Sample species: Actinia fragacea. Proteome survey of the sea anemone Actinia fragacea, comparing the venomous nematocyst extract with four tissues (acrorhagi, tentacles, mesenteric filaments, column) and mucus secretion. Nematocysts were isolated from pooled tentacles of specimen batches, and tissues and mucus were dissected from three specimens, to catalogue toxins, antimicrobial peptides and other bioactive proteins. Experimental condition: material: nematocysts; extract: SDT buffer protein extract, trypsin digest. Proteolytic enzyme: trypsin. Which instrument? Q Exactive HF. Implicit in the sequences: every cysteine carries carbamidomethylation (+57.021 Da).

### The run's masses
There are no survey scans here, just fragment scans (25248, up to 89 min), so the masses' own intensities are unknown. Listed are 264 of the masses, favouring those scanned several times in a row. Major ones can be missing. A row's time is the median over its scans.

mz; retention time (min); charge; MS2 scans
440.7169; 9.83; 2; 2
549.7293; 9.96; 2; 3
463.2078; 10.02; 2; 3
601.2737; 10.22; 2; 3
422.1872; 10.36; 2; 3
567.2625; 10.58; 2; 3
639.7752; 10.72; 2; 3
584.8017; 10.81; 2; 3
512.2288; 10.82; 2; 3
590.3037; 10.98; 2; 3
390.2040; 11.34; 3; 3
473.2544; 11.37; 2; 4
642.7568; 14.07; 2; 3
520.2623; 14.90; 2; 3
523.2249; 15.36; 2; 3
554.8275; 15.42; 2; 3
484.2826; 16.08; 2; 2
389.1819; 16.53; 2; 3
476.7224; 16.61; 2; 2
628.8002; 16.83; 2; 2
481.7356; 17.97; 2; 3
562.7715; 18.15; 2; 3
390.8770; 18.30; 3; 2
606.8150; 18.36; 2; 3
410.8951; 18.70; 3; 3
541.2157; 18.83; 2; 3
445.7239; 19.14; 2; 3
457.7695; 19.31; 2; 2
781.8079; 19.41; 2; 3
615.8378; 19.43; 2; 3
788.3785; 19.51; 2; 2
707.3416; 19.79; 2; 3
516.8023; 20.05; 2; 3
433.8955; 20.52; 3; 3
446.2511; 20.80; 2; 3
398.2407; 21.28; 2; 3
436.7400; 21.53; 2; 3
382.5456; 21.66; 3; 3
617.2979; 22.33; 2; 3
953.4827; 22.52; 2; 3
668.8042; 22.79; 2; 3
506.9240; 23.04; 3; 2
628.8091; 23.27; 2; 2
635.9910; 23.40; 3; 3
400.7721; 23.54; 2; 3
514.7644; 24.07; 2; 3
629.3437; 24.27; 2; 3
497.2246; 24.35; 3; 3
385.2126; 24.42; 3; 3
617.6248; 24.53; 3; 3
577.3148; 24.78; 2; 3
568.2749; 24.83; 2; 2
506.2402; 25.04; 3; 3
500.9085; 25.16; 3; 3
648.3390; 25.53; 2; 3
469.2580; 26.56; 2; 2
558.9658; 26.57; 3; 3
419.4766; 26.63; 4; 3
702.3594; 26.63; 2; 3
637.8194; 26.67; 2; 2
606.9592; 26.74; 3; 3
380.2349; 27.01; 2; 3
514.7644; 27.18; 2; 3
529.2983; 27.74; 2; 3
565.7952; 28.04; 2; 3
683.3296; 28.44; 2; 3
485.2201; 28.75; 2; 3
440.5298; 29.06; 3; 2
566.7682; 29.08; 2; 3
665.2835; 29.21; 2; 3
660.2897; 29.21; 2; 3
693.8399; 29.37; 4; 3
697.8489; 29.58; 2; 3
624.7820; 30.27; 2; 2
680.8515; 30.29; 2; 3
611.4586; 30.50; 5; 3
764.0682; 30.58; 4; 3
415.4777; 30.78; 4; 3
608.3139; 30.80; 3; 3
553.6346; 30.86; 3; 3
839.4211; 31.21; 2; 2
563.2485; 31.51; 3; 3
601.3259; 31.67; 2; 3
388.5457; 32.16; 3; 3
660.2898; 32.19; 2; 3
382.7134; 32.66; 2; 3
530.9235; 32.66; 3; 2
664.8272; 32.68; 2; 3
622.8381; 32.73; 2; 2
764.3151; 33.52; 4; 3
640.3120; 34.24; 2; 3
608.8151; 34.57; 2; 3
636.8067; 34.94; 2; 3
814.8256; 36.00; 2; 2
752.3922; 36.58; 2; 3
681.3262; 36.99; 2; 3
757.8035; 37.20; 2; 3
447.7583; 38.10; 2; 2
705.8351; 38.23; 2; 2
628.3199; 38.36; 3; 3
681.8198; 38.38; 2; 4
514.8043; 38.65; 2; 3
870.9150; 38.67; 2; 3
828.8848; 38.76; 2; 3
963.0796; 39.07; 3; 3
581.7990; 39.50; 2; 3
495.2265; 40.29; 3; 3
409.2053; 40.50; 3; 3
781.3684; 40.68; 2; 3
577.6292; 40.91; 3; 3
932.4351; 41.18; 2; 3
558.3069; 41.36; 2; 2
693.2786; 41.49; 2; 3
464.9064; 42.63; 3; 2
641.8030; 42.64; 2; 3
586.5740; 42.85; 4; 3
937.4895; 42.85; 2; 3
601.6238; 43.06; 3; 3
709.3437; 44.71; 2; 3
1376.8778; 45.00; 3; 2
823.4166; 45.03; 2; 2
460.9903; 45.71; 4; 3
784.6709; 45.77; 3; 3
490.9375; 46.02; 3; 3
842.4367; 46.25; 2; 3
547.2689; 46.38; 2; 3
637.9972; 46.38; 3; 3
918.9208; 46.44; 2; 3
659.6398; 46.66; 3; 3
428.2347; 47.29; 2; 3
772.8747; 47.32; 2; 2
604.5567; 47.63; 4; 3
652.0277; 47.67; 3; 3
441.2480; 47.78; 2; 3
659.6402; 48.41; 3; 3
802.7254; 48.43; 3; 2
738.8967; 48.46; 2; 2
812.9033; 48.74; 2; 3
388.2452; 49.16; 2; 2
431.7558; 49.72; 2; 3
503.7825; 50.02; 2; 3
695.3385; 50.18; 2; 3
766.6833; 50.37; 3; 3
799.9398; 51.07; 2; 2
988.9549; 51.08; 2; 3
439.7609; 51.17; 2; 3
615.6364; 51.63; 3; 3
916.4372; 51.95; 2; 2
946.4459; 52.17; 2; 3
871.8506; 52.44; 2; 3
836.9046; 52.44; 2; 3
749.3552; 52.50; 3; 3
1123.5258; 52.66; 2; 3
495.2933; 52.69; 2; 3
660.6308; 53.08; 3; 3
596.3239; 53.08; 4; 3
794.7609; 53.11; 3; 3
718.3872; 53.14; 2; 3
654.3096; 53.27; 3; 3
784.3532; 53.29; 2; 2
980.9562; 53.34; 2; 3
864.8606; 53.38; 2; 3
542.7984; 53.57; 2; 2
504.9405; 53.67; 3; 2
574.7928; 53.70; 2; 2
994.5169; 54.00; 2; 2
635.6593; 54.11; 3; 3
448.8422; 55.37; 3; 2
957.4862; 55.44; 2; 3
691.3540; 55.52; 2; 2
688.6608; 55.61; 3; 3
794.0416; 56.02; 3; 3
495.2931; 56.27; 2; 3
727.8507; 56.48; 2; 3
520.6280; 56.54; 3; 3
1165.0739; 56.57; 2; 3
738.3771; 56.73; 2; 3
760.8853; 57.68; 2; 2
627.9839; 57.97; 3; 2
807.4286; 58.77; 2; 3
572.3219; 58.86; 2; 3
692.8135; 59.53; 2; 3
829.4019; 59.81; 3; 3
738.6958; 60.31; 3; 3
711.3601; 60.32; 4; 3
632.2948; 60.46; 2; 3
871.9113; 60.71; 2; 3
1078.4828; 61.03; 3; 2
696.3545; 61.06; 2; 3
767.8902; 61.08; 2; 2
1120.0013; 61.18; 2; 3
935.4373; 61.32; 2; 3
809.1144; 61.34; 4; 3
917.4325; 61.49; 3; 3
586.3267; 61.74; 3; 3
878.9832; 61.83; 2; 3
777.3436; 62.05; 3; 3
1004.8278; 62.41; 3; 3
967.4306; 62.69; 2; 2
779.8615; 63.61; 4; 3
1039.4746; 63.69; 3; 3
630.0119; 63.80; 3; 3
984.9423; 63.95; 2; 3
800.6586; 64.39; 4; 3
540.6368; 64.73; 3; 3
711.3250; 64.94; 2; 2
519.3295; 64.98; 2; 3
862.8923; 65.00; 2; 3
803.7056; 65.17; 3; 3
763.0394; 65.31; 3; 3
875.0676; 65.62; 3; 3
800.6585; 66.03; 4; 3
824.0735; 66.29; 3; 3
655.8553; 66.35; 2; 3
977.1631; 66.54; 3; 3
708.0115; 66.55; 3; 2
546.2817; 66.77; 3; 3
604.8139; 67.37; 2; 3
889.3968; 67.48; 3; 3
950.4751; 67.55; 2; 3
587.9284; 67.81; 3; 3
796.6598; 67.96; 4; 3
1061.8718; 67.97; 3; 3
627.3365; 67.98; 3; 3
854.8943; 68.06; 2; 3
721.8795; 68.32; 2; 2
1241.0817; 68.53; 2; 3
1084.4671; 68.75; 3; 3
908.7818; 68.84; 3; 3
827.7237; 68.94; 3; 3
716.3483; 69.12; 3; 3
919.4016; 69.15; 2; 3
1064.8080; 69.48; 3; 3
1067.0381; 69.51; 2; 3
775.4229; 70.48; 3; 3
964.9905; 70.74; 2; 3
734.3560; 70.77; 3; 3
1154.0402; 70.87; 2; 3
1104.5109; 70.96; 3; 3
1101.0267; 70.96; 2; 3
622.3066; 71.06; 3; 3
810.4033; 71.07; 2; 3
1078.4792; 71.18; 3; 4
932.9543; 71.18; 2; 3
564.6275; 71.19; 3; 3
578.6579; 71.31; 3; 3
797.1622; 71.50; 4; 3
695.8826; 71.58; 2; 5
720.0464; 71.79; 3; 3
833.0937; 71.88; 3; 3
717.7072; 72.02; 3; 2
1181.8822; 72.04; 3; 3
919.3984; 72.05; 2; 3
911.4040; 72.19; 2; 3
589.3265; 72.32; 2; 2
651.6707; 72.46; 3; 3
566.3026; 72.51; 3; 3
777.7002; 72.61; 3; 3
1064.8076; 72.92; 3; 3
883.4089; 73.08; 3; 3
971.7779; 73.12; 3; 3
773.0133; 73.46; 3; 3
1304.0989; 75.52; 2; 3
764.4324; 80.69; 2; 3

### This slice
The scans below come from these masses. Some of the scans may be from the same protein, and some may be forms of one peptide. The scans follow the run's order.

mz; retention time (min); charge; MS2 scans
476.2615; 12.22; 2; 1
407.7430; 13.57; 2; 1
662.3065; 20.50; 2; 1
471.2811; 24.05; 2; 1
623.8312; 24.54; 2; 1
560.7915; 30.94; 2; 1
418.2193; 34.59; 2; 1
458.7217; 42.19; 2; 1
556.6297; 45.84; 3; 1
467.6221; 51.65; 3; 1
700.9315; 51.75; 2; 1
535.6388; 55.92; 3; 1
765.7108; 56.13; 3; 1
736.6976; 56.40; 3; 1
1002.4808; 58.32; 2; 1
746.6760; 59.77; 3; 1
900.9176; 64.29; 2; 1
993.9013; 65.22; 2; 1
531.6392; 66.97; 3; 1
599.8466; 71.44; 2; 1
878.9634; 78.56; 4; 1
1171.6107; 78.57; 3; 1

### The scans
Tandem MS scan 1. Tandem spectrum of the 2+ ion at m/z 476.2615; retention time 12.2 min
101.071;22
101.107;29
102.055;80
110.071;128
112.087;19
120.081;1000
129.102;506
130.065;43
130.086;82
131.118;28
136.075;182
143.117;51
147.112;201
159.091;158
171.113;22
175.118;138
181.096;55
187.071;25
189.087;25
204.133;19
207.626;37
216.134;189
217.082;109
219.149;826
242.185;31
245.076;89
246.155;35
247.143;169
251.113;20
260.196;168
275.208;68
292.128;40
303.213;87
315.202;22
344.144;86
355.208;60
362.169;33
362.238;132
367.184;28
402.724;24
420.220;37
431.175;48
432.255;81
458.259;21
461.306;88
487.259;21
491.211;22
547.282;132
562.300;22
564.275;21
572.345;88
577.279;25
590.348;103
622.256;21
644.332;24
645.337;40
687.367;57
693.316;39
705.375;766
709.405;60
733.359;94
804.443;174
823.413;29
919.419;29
Peaks accounted for:
immonium K 101.107
immonium E 102.055
immonium F 120.081
y(1)-H2O 129.102
y(1)-NH3 130.086
y(1) 147.112
internal SK 216.134
internal DE-CO 217.082
a(2) 219.149
internal DE 245.076
b(2) 247.143
y(2) 275.208
internal VSK 315.202
internal VDE 344.144
b(3) 362.169
y(3) 362.238
y(7)^2+ 402.724
internal DEVS 431.175
y(4) 461.306
b(4) 491.211
y(5) 590.348
y(6)-H2O 687.367
y(6) 705.375
y(7) 804.443
Matches: {"FVDEVSKK": "high, 99%"}
Likely interfering peptide: KYQSGEWDEKR, 3+, precursor 475.90. Ions: y(1) 175.118, y(2) 303.213, b(3) 420.220, y(3) 432.255, y(4) 547.282, b(5) 564.275, b(6) 693.316, y(5) 733.359, y(7) 919.419

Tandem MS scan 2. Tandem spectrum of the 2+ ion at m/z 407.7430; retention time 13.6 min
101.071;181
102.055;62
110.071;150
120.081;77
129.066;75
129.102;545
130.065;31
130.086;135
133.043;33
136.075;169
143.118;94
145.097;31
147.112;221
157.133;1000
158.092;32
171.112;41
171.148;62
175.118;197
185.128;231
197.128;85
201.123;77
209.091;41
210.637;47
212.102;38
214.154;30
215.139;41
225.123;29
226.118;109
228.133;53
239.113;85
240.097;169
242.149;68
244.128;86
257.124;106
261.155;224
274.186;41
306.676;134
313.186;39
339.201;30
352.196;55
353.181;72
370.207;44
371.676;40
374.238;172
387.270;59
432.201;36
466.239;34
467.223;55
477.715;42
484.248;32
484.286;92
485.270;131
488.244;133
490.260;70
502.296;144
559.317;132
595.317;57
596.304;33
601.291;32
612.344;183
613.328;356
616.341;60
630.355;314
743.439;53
Peaks accounted for:
immonium Q 101.071
y(1)-H2O 129.102
y(1)-NH3 130.086
y(1) 147.112
a(2) 157.133
b(2) 185.128
internal LQ-CO 214.154
internal LN 228.133
internal LQ 242.149
y(2)-NH3 244.128
internal QQ 257.124
y(2) 261.155
b(3) 313.186
internal LQQ 370.207
y(3) 374.238
internal QQLN 484.248
y(4)-H2O 484.286
y(4)-NH3 485.270
y(4) 502.296
y(5)-NH3 613.328
y(5) 630.355
y(6) 743.439
Matches: {"ALQQLNK": "high, 99%"}

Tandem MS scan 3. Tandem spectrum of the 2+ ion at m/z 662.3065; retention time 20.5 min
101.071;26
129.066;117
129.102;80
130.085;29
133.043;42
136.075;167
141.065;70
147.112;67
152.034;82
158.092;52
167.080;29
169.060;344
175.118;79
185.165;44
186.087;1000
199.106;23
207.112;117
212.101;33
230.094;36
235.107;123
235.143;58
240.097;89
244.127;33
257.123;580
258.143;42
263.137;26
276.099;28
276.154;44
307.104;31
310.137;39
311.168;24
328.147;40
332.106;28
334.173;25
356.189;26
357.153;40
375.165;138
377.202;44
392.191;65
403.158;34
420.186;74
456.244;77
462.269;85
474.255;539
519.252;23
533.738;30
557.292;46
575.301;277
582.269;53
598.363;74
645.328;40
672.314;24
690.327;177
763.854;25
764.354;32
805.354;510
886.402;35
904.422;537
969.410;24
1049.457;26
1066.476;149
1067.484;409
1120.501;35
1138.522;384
Peaks accounted for:
immonium Q 101.071
y(1)-H2O 129.102
y(1)-NH3 130.085
immonium Y 136.075
y(1) 147.112
a(2) 158.092
b(2)-NH3 169.060
b(2) 186.087
internal TP 199.106
internal AY-CO 207.112
internal AY 235.107
internal YV-CO 235.143
b(3)-NH3 240.097
b(3) 257.123
y(2)-H2O 258.143
internal YV 263.137
y(2) 276.154
internal PTE-H2O 310.137
internal PTE 328.147
internal DDT 332.106
internal AYV 334.173
y(3) 377.202
a(4) 392.191
b(4)-NH3 403.158
b(4) 420.186
y(4)-H2O 456.244
y(4) 474.255
b(5) 519.252
y(5)-H2O 557.292
y(5) 575.301
y(6)-H2O 672.314
y(6) 690.327
y(7) 805.354
y(8) 904.422
y(9) 1067.484
y(10)-H2O 1120.501
y(10) 1138.522
Matches: {"GQAYVDDTPTEK": "high, 99%"}

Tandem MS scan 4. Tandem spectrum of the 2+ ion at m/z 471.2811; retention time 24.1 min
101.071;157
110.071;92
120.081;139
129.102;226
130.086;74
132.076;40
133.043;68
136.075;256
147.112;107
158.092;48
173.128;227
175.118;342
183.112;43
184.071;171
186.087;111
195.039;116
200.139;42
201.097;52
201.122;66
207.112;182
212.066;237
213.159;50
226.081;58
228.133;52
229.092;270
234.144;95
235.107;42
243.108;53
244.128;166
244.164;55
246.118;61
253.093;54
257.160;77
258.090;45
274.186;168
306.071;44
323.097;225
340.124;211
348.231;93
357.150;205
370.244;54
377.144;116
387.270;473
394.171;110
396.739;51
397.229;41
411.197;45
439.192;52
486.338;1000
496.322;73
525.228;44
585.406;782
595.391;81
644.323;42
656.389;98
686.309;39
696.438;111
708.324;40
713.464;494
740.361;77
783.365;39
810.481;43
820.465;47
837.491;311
Peaks accounted for:
immonium Q 101.071
y(1)-NH3 158.092
y(1) 175.118
internal QV-CO 200.139
a(2) 201.097
b(2)-NH3 212.066
internal VL 213.159
internal QV 228.133
b(2) 229.092
internal NQ 243.108
y(2)-NH3 257.160
y(2) 274.186
b(3)-NH3 340.124
b(3) 357.150
y(3)-NH3 370.244
y(3) 387.270
b(4)-NH3 439.192
y(4) 486.338
y(5) 585.406
y(6)-NH3 696.438
y(6) 713.464
y(7)-NH3 810.481
Matches: {"NNQVVLVR": "high, 99%"}

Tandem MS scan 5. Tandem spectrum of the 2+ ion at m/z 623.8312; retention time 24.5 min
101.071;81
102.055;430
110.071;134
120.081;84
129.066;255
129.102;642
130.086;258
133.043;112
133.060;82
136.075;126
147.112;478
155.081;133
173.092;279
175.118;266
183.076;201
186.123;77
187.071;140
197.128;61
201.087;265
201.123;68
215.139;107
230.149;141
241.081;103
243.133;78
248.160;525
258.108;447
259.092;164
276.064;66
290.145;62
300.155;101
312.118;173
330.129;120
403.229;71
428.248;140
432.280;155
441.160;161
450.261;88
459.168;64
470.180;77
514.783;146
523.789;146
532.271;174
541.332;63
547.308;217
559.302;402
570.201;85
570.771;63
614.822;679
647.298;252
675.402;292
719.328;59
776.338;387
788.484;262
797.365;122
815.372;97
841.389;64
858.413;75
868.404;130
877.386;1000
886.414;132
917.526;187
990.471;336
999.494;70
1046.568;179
Peaks accounted for:
a(1) 102.055
y(1)-H2O 129.102
y(1)-NH3 130.086
y(1) 147.112
a(2) 173.092
b(2)-H2O 183.076
internal DA 187.071
internal IT-H2O 197.128
b(2) 201.087
internal IT 215.139
y(2)-H2O 230.149
internal EE-H2O 241.081
internal EL 243.133
y(2) 248.160
internal EE 259.092
internal DAI 300.155
b(3)-H2O 312.118
b(3) 330.129
internal LKDA 428.248
y(4) 432.280
b(4)-H2O 441.160
y(8)-H2O^2+ 450.261
b(4) 459.168
y(9)-H2O^2+ 514.783
y(9)^2+ 523.789
y(5) 547.308
y(10)^2+ 559.302
p-H2O^2+ 614.822
y(6) 675.402
y(7) 788.484
b(7)-H2O 797.365
b(7) 815.372
a(8) 858.413
b(8)-H2O 868.404
b(8) 886.414
y(8) 917.526
b(9) 999.494
y(9) 1046.568
Matches: {"EAEELKDAITK": "high, 99%"}

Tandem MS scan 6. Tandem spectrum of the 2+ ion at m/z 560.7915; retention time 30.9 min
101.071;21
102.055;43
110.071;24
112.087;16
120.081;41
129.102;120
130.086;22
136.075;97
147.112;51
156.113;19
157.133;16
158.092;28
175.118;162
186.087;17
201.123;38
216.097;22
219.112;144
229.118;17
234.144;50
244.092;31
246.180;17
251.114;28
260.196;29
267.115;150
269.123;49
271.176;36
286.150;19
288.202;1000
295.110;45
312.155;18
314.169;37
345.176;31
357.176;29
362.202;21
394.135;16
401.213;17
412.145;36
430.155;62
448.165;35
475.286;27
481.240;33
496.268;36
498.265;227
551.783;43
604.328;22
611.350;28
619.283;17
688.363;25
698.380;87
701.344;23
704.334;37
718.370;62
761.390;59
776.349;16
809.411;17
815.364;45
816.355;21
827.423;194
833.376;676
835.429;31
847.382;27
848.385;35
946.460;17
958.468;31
Peaks accounted for:
a(1) 102.055
immonium R-NH3 112.087
immonium F 120.081
y(1)-NH3 158.092
y(1) 175.118
internal DI-CO 201.123
internal DI 229.118
b(2)-NH3 269.123
y(2)-NH3 271.176
b(2) 286.150
y(2) 288.202
y(8)^2+ 496.268
p-H2O^2+ 551.783
b(5) 619.283
y(6) 688.363
b(7)-H2O 815.364
b(7)-NH3 816.355
b(7) 833.376
y(7) 835.429
b(8) 946.460
Matches: {"ERFEGVDIR": "high, 99%"}
Likely interfering peptide: IKEM(+15.99)EEALNELQSK, 3+, precursor 559.95. Ions: y(1) 147.112, y(2) 234.144, y(3) 362.202, y(4) 475.286, y(5) 604.328, y(6) 718.370, b(6) 776.349, b(7) 847.382

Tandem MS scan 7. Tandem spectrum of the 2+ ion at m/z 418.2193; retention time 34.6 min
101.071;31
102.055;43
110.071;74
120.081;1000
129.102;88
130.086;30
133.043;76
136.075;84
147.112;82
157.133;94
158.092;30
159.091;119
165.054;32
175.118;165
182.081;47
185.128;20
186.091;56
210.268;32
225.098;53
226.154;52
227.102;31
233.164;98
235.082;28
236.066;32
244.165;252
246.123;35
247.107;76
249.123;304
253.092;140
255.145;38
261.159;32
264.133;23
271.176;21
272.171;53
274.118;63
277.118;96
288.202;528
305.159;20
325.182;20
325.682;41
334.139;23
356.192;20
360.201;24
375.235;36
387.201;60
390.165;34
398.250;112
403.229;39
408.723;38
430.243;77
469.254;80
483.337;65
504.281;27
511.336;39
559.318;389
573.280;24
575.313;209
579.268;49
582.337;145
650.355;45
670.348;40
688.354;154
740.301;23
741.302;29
Compared with scan 6, this peptide measures about 285.14 Da lighter. The peaks in common include that scan's y(1), y(2) and y(6). Moved by the same mass: scan 6's b(5) to 334.139 (b(3) here).
Peaks accounted for:
immonium E 102.055
immonium F 120.081
y(1)-NH3 158.092
y(1) 175.118
a(2) 249.123
y(2)-NH3 271.176
b(2) 277.118
y(2) 288.202
b(3) 334.139
y(3) 403.229
y(5) 559.318
y(6)-H2O 670.348
y(6) 688.354
Matches: {"FEGVDIR": "high, 99%"}

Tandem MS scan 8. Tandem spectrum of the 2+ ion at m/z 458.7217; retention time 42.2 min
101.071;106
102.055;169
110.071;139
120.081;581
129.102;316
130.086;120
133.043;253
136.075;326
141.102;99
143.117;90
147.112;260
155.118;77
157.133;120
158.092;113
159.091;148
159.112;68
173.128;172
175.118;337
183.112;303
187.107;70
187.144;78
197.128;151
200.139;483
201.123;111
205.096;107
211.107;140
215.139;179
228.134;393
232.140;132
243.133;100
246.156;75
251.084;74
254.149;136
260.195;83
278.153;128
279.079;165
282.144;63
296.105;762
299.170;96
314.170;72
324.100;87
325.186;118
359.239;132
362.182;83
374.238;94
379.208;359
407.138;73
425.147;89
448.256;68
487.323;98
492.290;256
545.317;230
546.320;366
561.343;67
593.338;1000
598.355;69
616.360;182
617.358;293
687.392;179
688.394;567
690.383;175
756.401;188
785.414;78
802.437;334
Peaks accounted for:
immonium F 120.081
a(1) 133.043
immonium Y 136.075
y(1)-NH3 158.092
y(1) 175.118
y(2) 232.140
a(2) 296.105
b(2) 324.100
y(3)-NH3 362.182
y(3) 379.208
b(3)-H2O 407.138
b(3) 425.147
y(4) 492.290
y(5) 593.338
y(6) 756.401
Matches: {"CYTLFGR": "high, 99%"}

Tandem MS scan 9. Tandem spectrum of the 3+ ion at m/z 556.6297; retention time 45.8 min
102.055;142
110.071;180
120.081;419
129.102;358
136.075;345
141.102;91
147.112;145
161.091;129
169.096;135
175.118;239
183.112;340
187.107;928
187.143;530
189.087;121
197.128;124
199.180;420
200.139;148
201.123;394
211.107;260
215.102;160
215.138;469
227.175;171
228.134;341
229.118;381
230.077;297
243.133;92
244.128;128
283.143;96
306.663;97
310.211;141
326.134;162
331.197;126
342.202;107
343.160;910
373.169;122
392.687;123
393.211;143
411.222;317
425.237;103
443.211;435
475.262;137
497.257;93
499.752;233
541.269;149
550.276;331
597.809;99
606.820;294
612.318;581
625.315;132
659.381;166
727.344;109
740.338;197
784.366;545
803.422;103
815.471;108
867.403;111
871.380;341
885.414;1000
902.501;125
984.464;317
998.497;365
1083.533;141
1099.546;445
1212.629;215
Peaks accounted for:
immonium H 110.071
internal VS-H2O 169.096
y(1) 175.118
internal VS 187.107
internal LT-CO 187.143
internal LT-H2O 197.128
internal IL-CO 199.180
a(2) 200.139
internal DI-CO 201.123
b(2)-NH3 211.107
internal LT 215.138
internal IL 227.175
b(2) 228.134
internal DI 229.118
internal ND 230.077
y(5)^2+ 306.663
b(3)-NH3 326.134
internal DIL 342.202
b(3) 343.160
y(7)^2+ 392.687
y(8)^2+ 443.211
y(4) 475.262
y(9)^2+ 499.752
y(10)-H2O^2+ 541.269
y(10)^2+ 550.276
y(11)-H2O^2+ 597.809
y(11)^2+ 606.820
y(5) 612.318
y(6) 727.344
y(7) 784.366
y(8)-H2O 867.403
y(8) 885.414
y(9) 998.497
y(10) 1099.546
y(11) 1212.629
Matches: {"LNDILTLTGDHNVSR": "high, 99%"}
Likely interfering peptide: DVSGVEVLMDQHQGR, 3+, precursor 557.27. Ions: b(2) 215.102, y(4) 497.257, y(5) 625.315, y(6) 740.338, y(7) 871.380, y(8) 984.464, y(9) 1083.533

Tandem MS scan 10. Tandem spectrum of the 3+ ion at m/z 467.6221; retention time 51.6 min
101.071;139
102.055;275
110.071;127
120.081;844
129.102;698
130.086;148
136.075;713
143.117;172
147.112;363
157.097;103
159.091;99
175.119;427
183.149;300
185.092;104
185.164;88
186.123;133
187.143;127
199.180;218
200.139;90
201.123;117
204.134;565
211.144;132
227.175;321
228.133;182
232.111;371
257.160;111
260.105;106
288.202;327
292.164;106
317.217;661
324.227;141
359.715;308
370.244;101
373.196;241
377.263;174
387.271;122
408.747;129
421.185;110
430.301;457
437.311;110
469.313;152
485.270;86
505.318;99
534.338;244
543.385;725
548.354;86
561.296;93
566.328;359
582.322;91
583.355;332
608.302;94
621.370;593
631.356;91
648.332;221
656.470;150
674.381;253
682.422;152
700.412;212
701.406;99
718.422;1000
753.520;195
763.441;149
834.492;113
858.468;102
Peaks accounted for:
immonium Q 101.071
immonium E 102.055
y(1)-H2O 129.102
y(1)-NH3 130.086
immonium Y 136.075
y(1) 147.112
y(2)-H2O 186.123
y(2) 204.134
b(2) 292.164
y(3) 317.217
internal PIL 324.227
b(6)^2+ 373.196
y(7)^2+ 377.263
y(4) 430.301
internal PILL 437.311
internal KVQE 485.270
y(5) 543.385
b(5) 648.332
y(6) 656.470
y(7) 753.520
b(7) 858.468
Matches: {"YKVQEPILLLGK": "high, 99%"}

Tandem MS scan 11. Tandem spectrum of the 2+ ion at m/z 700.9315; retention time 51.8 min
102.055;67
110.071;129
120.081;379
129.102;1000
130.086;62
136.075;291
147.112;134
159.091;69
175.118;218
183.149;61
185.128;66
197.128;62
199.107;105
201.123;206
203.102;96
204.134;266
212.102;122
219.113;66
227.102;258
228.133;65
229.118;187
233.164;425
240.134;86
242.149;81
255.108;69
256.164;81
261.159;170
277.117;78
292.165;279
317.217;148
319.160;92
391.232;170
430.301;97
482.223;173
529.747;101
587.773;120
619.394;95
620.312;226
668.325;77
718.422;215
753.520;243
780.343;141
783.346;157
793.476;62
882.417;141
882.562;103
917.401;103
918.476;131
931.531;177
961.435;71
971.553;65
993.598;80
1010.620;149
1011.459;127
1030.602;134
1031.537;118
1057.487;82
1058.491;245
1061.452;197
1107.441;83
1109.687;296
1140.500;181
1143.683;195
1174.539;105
Same neutral mass as scan 10, at another charge and at about the same time. The peaks in common include scan 10's b(2), y(1), y(2), y(3), y(4) and y(7).
Peaks accounted for:
immonium E 102.055
y(1)-H2O 129.102
y(1)-NH3 130.086
immonium Y 136.075
y(1) 147.112
y(2) 204.134
b(2) 292.165
y(3) 317.217
b(3) 391.232
y(4) 430.301
y(11)^2+ 619.394
y(7) 753.520
y(8) 882.562
b(8) 971.553
y(9)-NH3 993.598
y(9) 1010.620
y(10) 1109.687
Matches: {"YKVQEPILLLGK": "high, 99%"}

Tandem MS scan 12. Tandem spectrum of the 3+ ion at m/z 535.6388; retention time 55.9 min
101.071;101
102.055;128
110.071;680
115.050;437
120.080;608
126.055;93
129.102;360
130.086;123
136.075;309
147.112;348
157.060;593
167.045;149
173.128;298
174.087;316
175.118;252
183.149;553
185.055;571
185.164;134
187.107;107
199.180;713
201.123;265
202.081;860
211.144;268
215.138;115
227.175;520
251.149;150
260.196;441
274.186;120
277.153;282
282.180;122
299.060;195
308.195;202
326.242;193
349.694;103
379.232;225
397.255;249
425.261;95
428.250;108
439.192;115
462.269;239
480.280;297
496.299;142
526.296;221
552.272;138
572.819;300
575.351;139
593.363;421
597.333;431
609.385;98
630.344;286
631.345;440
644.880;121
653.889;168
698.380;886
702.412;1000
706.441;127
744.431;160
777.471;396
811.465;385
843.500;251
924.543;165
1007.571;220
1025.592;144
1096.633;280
Peaks accounted for:
immonium E 102.055
immonium H 110.071
y(1)-H2O 129.102
y(1)-NH3 130.086
y(1) 147.112
a(2) 174.087
internal PI-CO 183.149
b(2)-NH3 185.055
internal LL-CO 199.180
b(2) 202.081
internal PI 211.144
internal TL 215.138
internal LL 227.175
internal HL 251.149
y(2) 260.196
internal PIA 282.180
internal PPI 308.195
y(6)^2+ 349.694
internal PPIA 379.232
y(3) 397.255
internal TAEH 439.192
internal PPIAT 480.280
y(4) 526.296
internal PPIATL 593.363
y(5) 597.333
y(12)-H2O^2+ 644.880
y(12)^2+ 653.889
y(6) 698.380
y(13)^2+ 702.412
y(7) 811.465
y(8) 924.543
y(9) 1025.592
y(10) 1096.633
Matches: {"SNPPIATLLTAEHLK": "high, 99%"}

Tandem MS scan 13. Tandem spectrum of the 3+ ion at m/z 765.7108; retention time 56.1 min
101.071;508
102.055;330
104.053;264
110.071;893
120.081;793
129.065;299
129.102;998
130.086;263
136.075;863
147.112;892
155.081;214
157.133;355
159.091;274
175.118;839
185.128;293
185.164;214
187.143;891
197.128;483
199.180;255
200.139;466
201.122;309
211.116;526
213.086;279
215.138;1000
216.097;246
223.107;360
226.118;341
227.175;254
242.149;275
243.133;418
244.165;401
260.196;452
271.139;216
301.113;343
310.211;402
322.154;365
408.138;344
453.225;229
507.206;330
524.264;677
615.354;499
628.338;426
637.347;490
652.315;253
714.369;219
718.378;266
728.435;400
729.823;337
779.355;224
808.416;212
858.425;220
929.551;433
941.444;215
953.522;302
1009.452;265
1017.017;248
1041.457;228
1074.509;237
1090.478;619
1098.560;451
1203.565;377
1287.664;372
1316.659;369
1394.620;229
Peaks accounted for: no ion series assigned
Matches: unassigned

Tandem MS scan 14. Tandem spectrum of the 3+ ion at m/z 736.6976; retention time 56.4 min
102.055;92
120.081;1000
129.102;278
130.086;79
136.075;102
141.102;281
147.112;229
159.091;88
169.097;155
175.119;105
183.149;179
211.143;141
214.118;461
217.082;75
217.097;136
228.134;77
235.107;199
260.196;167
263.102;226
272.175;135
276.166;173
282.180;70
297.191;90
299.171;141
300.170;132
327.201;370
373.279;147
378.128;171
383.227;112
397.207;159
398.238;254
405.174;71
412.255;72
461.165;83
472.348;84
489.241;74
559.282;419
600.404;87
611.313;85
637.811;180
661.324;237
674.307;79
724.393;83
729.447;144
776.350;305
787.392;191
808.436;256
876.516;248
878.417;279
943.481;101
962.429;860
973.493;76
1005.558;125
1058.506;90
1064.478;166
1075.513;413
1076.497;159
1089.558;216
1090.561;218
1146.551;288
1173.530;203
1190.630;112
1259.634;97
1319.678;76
Peaks accounted for:
immonium E 102.055
immonium F 120.081
y(1)-H2O 129.102
y(1)-NH3 130.086
y(1) 147.112
a(2) 235.107
y(2) 260.196
b(2) 263.102
internal PAK 297.191
y(3) 373.279
b(3) 378.128
internal FEQ 405.174
b(4)-H2O 461.165
y(4) 472.348
y(5) 600.404
internal PAKENA 611.313
y(12)^2+ 724.393
y(6) 729.447
y(14)^2+ 808.436
y(7) 876.516
y(17)^2+ 973.493
y(8) 1005.558
y(10) 1190.630
y(11) 1319.678
Matches: {"FDDTNPAKENAEFEQVILK": "high, 99%"}

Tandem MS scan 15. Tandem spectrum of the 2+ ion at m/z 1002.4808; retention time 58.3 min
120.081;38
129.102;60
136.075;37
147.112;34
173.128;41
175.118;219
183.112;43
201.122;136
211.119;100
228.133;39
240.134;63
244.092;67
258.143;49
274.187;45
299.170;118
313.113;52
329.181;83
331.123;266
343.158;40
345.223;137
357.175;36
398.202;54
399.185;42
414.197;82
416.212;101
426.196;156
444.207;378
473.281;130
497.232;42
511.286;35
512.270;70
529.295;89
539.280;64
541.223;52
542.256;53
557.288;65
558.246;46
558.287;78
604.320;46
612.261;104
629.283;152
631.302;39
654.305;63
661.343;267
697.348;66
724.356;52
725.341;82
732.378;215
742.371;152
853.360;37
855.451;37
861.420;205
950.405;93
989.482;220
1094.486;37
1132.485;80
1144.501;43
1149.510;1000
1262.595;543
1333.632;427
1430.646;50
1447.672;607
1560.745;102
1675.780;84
Peaks accounted for:
a(2) 173.128
y(1) 175.118
b(2)-H2O 183.112
b(2) 201.122
internal IN 228.133
b(3)-H2O 240.134
internal GAD 244.092
b(3) 258.143
y(2) 274.187
internal INA 299.170
b(4) 329.181
internal SGAD 331.123
internal DIN 343.158
y(3) 345.223
internal GADI 357.175
internal ADIN 414.197
a(5) 416.212
b(5)-H2O 426.196
b(5) 444.207
y(4) 473.281
a(6) 529.295
b(6)-H2O 539.280
b(6) 557.288
y(5) 604.320
b(7)-NH3 654.305
y(6) 661.343
b(8)-NH3 725.341
y(7) 732.378
b(8) 742.371
b(9) 855.451
y(8) 861.420
y(9) 989.482
y(10)-NH3 1132.485
y(10) 1149.510
y(11) 1262.595
y(12) 1333.632
y(13)-NH3 1430.646
y(13) 1447.672
y(14) 1560.745
y(15) 1675.780
Matches: {"ISGADINAICQEAGMQAVR": "high, 99%"}

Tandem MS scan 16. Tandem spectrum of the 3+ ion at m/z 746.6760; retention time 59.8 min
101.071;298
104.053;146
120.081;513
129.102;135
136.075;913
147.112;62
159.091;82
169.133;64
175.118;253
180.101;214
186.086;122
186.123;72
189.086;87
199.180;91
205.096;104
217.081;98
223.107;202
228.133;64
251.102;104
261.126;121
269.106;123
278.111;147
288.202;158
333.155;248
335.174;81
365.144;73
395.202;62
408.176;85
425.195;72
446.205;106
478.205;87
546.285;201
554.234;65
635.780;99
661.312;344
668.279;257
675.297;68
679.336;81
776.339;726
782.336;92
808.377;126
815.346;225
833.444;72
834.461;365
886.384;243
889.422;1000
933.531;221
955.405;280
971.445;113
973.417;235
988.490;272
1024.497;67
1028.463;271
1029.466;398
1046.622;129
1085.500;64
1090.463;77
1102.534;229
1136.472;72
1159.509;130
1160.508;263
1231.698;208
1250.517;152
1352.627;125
Peaks accounted for:
immonium M 104.053
immonium F 120.081
immonium Y 136.075
y(1) 175.118
internal SY-CO 223.107
internal SY 251.102
b(2) 269.106
internal YN 278.111
y(2) 288.202
internal SYN 365.144
b(7)^2+ 408.176
b(4) 425.195
b(9)-H2O^2+ 478.205
y(4) 546.285
b(5) 554.234
y(5) 661.312
b(6) 668.279
b(12)^2+ 675.297
y(6) 776.339
b(7) 815.346
b(8) 886.384
y(7) 889.422
b(9)-H2O 955.405
b(9) 973.417
y(8) 988.490
y(9)-NH3 1085.500
y(9) 1102.534
b(10) 1136.472
b(11) 1250.517
y(11) 1352.627
Matches: {"MHGVENFASYNVLDDEELR": "high, 99%"}
Likely interfering peptide: FGQMGYEEDFLR, 2+, precursor 746.33. Ions: b(2) 205.096, b(3) 333.155, y(5) 679.336, y(6) 808.377, y(7) 971.445, y(8) 1028.463, y(9) 1159.509

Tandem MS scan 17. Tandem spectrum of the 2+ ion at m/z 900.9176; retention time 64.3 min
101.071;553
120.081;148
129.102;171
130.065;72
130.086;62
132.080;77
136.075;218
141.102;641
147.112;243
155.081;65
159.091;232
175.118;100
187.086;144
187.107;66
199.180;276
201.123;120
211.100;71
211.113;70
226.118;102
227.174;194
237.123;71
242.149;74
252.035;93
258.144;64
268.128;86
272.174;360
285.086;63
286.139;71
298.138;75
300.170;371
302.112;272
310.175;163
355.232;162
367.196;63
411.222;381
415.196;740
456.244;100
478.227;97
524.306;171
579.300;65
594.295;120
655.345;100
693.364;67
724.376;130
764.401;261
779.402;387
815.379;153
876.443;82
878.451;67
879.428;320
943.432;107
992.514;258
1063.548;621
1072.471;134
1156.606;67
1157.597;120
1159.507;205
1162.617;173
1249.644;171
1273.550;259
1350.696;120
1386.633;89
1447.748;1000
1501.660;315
Peaks accounted for:
immonium Q 101.071
y(1)-H2O 129.102
y(1)-NH3 130.086
immonium Y 136.075
y(1) 147.112
immonium W 159.091
a(2) 272.174
b(2) 300.170
y(2) 310.175
y(3) 411.222
b(3) 415.196
y(4) 524.306
y(5) 655.345
y(6) 815.379
y(7) 943.432
y(8) 1072.471
y(9) 1159.507
y(10) 1273.550
y(11) 1386.633
y(12) 1501.660
Matches: {"LWDLNSEQCMITYK": "high, 99%"}

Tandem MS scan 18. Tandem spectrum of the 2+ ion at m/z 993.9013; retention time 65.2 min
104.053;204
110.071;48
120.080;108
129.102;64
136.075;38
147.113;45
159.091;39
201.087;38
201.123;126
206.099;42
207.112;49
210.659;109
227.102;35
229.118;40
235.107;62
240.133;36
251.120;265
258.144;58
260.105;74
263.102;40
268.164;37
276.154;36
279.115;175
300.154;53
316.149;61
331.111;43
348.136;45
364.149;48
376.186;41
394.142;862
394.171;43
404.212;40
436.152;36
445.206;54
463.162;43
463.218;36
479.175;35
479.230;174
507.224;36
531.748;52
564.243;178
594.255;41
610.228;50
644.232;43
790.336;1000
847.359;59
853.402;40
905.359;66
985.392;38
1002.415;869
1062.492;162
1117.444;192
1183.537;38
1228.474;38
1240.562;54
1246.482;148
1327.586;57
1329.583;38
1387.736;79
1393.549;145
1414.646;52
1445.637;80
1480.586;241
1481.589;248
Peaks accounted for:
immonium M 104.053
immonium F 120.080
y(1)-H2O 129.102
y(1) 147.113
internal IS 201.123
internal SF-CO 207.112
internal PE 227.102
internal DI 229.118
internal SF 235.107
a(2) 251.120
y(2)-H2O 258.144
internal FD 263.102
y(2) 276.154
b(2) 279.115
internal DIS 316.149
internal SFE 364.149
internal FDI 376.186
b(3) 394.142
y(3) 404.212
internal FDIS 463.218
internal SFED 479.175
a(4) 479.230
b(4) 507.224
y(4) 564.243
b(5) 594.255
internal PECQE 644.232
y(6) 790.336
y(7) 905.359
b(8) 985.392
y(8) 1002.415
y(9) 1117.444
y(10)-H2O 1228.474
y(10) 1246.482
y(11) 1393.549
y(12) 1480.586
y(12) iso1 1481.589
Matches: {"MFDISFEDPDPECQEK": "fairly high, 90%"}

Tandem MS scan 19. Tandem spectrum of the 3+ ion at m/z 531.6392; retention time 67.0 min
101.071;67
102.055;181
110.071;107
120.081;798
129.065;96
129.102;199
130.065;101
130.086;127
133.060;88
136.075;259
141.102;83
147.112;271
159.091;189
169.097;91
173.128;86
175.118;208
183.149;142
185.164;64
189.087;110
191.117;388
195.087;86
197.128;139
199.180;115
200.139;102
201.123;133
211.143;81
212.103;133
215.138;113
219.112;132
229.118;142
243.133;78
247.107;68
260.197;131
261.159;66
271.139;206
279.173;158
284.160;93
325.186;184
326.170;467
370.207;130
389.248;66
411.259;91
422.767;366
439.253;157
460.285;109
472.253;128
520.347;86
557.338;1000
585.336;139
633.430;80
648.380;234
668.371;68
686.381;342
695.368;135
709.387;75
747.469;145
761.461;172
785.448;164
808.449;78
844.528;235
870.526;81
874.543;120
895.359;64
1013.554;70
Peaks accounted for:
immonium E 102.055
y(1) 175.118
b(3) 271.139
y(5)^2+ 279.173
internal PLD 326.170
b(4) 370.207
y(3) 389.248
internal PLDL 439.253
y(4) 460.285
y(5) 557.338
y(6)-H2O 668.371
y(6) 686.381
b(7) 695.368
y(7) 785.448
b(8) 808.449
y(9) 1013.554
Matches: {"VNGVPLDLVEPATLR": "high, 99%"}

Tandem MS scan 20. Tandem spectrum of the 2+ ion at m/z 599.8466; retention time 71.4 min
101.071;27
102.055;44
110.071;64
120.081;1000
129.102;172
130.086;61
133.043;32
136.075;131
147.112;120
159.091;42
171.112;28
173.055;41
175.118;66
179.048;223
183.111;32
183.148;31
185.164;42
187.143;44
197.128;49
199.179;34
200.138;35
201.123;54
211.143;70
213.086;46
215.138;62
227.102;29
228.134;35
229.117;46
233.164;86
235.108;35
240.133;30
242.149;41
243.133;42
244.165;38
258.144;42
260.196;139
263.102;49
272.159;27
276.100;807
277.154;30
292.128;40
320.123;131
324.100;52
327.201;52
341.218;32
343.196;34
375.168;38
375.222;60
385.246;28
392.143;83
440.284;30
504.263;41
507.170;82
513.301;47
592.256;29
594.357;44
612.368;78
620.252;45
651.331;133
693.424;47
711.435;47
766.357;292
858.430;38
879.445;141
Peaks accounted for:
immonium Q 101.071
immonium C(cam) 133.043
b(2) 171.112
y(1) 179.048
a(3) 244.165
b(3) 272.159
y(2) 276.100
internal QVV 327.201
internal IQV 341.218
internal TIQ 343.196
y(3) 375.168
b(4) 385.246
internal IQVV 440.284
b(5) 513.301
b(6)-H2O 594.357
b(6) 612.368
b(7)-H2O 693.424
b(7) 711.435
Matches: {"VATIQVVIVPC": "high, 99%"}

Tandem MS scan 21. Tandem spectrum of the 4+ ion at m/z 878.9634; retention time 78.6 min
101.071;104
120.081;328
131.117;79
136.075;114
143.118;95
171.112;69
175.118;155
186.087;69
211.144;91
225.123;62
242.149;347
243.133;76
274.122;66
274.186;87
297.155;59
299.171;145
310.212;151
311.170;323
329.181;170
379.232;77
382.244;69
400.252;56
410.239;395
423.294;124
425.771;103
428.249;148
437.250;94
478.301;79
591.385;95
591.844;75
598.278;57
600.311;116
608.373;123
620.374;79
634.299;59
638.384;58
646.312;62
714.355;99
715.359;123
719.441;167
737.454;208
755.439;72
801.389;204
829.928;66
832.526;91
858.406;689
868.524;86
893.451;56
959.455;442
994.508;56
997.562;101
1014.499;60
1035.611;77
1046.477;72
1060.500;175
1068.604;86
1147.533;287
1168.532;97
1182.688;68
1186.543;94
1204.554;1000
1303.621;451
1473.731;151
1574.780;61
Peaks accounted for:
immonium Q 101.071
immonium F 120.081
immonium Y 136.075
internal IG-CO 143.118
internal IG 171.112
y(1) 175.118
internal GQ 186.087
internal PL 211.144
b(2)-NH3 225.123
b(2) 242.149
internal LE 243.133
y(2) 274.186
internal IGQ 299.171
internal VPL 310.212
b(3)-H2O 311.170
b(3) 329.181
a(4) 400.252
b(4)-H2O 410.239
internal PLVI 423.294
b(4) 428.249
y(3) 437.250
y(4) 600.311
internal PLVIGQ 608.373
b(6)-H2O 620.374
b(6) 638.384
y(5) 714.355
b(7)-H2O 719.441
b(7) 737.454
y(6) 801.389
b(8)-H2O 832.526
y(7) 858.406
y(8) 959.455
b(10) 1035.611
y(9) 1060.500
y(10) 1147.533
b(11) 1182.688
y(11)-H2O 1186.543
y(11) 1204.554
y(12) 1303.621
y(14) 1473.731
y(15) 1574.780
Matches: {"IQSVPLVIGQFLEAVDQTTGIVGSTTGSNYYVR": "high, 99%"}

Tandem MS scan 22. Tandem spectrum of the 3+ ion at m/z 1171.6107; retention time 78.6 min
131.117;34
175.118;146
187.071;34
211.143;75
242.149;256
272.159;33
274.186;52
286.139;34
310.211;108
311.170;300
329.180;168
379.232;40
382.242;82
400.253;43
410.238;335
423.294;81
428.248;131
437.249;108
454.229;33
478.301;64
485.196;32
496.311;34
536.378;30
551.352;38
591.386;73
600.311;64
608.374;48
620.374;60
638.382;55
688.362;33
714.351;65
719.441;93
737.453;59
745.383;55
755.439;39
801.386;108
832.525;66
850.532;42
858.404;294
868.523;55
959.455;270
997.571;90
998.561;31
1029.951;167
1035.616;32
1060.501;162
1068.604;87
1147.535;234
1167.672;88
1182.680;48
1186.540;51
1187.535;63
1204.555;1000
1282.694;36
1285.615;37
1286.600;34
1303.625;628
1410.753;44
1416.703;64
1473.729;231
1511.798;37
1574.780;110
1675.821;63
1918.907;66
Same neutral mass as scan 21, at another charge and at about the same time. Recurring here: that scan's y(7), y(8), y(9), y(10), y(11), y(12), y(14) and y(15).
Peaks accounted for:
y(1) 175.118
internal PL 211.143
b(2) 242.149
internal TGI 272.159
y(2) 274.186
internal AVD 286.139
internal VPL 310.211
b(3)-H2O 311.170
b(3) 329.180
a(4) 400.253
b(4)-H2O 410.238
internal PLVI 423.294
b(4) 428.248
y(3) 437.249
y(4) 600.311
internal PLVIGQ 608.374
b(6)-H2O 620.374
b(6) 638.382
y(5) 714.351
b(7)-H2O 719.441
b(7) 737.453
y(6) 801.386
b(8)-H2O 832.525
b(8) 850.532
y(7) 858.404
y(8) 959.455
b(10) 1035.616
y(9) 1060.501
y(10) 1147.535
b(11) 1182.680
y(11)-H2O 1186.540
y(11)-NH3 1187.535
y(11) 1204.555
y(12)-H2O 1285.615
y(12)-NH3 1286.600
y(12) 1303.625
y(13) 1416.703
y(14) 1473.729
y(15) 1574.780
y(16) 1675.821
y(18) 1918.907
Matches: {"IQSVPLVIGQFLEAVDQTTGIVGSTTGSNYYVR": "high, 99%"}

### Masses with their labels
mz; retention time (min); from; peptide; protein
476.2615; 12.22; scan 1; FVDEVSKK; Small ribosomal subunit protein uS9 (A0A6P8J007)
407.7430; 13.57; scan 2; ALQQLNK; Bifunctional glutamate/proline--tRNA ligase (A0A6P8IBH0)
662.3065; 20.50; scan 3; GQAYVDDTPTEK; Bifunctional glutamate/proline--tRNA ligase (A0A6P8IBH0)
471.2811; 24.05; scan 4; NNQVVLVR; Bifunctional glutamate/proline--tRNA ligase (A0A6P8IBH0)
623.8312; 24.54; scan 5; EAEELKDAITK; Bifunctional glutamate/proline--tRNA ligase (A0A6P8IBH0)
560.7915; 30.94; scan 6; ERFEGVDIR; Small ribosomal subunit protein uS9 (A0A6P8J007)
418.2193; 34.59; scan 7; FEGVDIR; Small ribosomal subunit protein uS9 (A0A6P8J007)
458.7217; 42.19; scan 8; CYTLFGR; Bifunctional glutamate/proline--tRNA ligase (A0A6P8IBH0)
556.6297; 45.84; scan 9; LNDILTLTGDHNVSR; Bifunctional glutamate/proline--tRNA ligase (A0A6P8IBH0)
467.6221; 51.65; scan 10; YKVQEPILLLGK; Small ribosomal subunit protein uS9 (A0A6P8J007)
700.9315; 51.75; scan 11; YKVQEPILLLGK; Small ribosomal subunit protein uS9 (A0A6P8J007)
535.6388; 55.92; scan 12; SNPPIATLLTAEHLK; Bifunctional glutamate/proline--tRNA ligase (A0A6P8IBH0)
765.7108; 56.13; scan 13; unknown; -
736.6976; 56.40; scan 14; FDDTNPAKENAEFEQVILK; Bifunctional glutamate/proline--tRNA ligase (A0A6P8IBH0)
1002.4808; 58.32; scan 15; ISGADINAICQEAGMQAVR; 26S proteasome regulatory subunit 6B (A0A6P8IRN0)
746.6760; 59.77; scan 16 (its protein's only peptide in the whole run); MHGVENFASYNVLDDEELR; Glutaredoxin-related protein 5, mitochondrial (A0A6P8IG27) (rests on one peptide)
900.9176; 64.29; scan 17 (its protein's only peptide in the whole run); LWDLNSEQCMITYK; Methylosome protein 50-like (A0A6P8J6G2) (rests on one peptide)
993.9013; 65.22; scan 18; MFDISFEDPDPECQEK; Bifunctional glutamate/proline--tRNA ligase (A0A6P8IBH0)
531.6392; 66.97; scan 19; VNGVPLDLVEPATLR; Small ribosomal subunit protein uS9 (A0A6P8J007)
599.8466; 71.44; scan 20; VATIQVVIVPC; Bifunctional glutamate/proline--tRNA ligase (A0A6P8IBH0)
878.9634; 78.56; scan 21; IQSVPLVIGQFLEAVDQTTGIVGSTTGSNYYVR; 26S proteasome regulatory subunit 6B (A0A6P8IRN0)
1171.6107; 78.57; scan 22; IQSVPLVIGQFLEAVDQTTGIVGSTTGSNYYVR; 26S proteasome regulatory subunit 6B (A0A6P8IRN0)

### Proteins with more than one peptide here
- Scans 1, 6, 7, 10, 11 and 19: 5 peptides of Small ribosomal subunit protein uS9 (LOC116306822, A0A6P8J007, Actinia tenebrosa). These scans cover residues 48-83 and 113-120 of its 160 residues.
- Scans 2, 3, 4, 5, 8, 9, 12, 14, 18 and 20: 10 peptides of Bifunctional glutamate/proline--tRNA ligase (LOC116297965, A0A6P8IBH0, Actinia tenebrosa). These scans cover residues 46-60, 77-91, 130-136, 276-294, 327-338, 868-878, 1206-1221, 1255-1265, 1332-1339 and 1462-1468 of its 1470 residues.
- Scans 15, 21 and 22: 2 peptides of 26S proteasome regulatory subunit 6B (LOC116303493, A0A6P8IRN0, Actinia tenebrosa). These scans cover residues 79-111 and 367-385 of its 415 residues.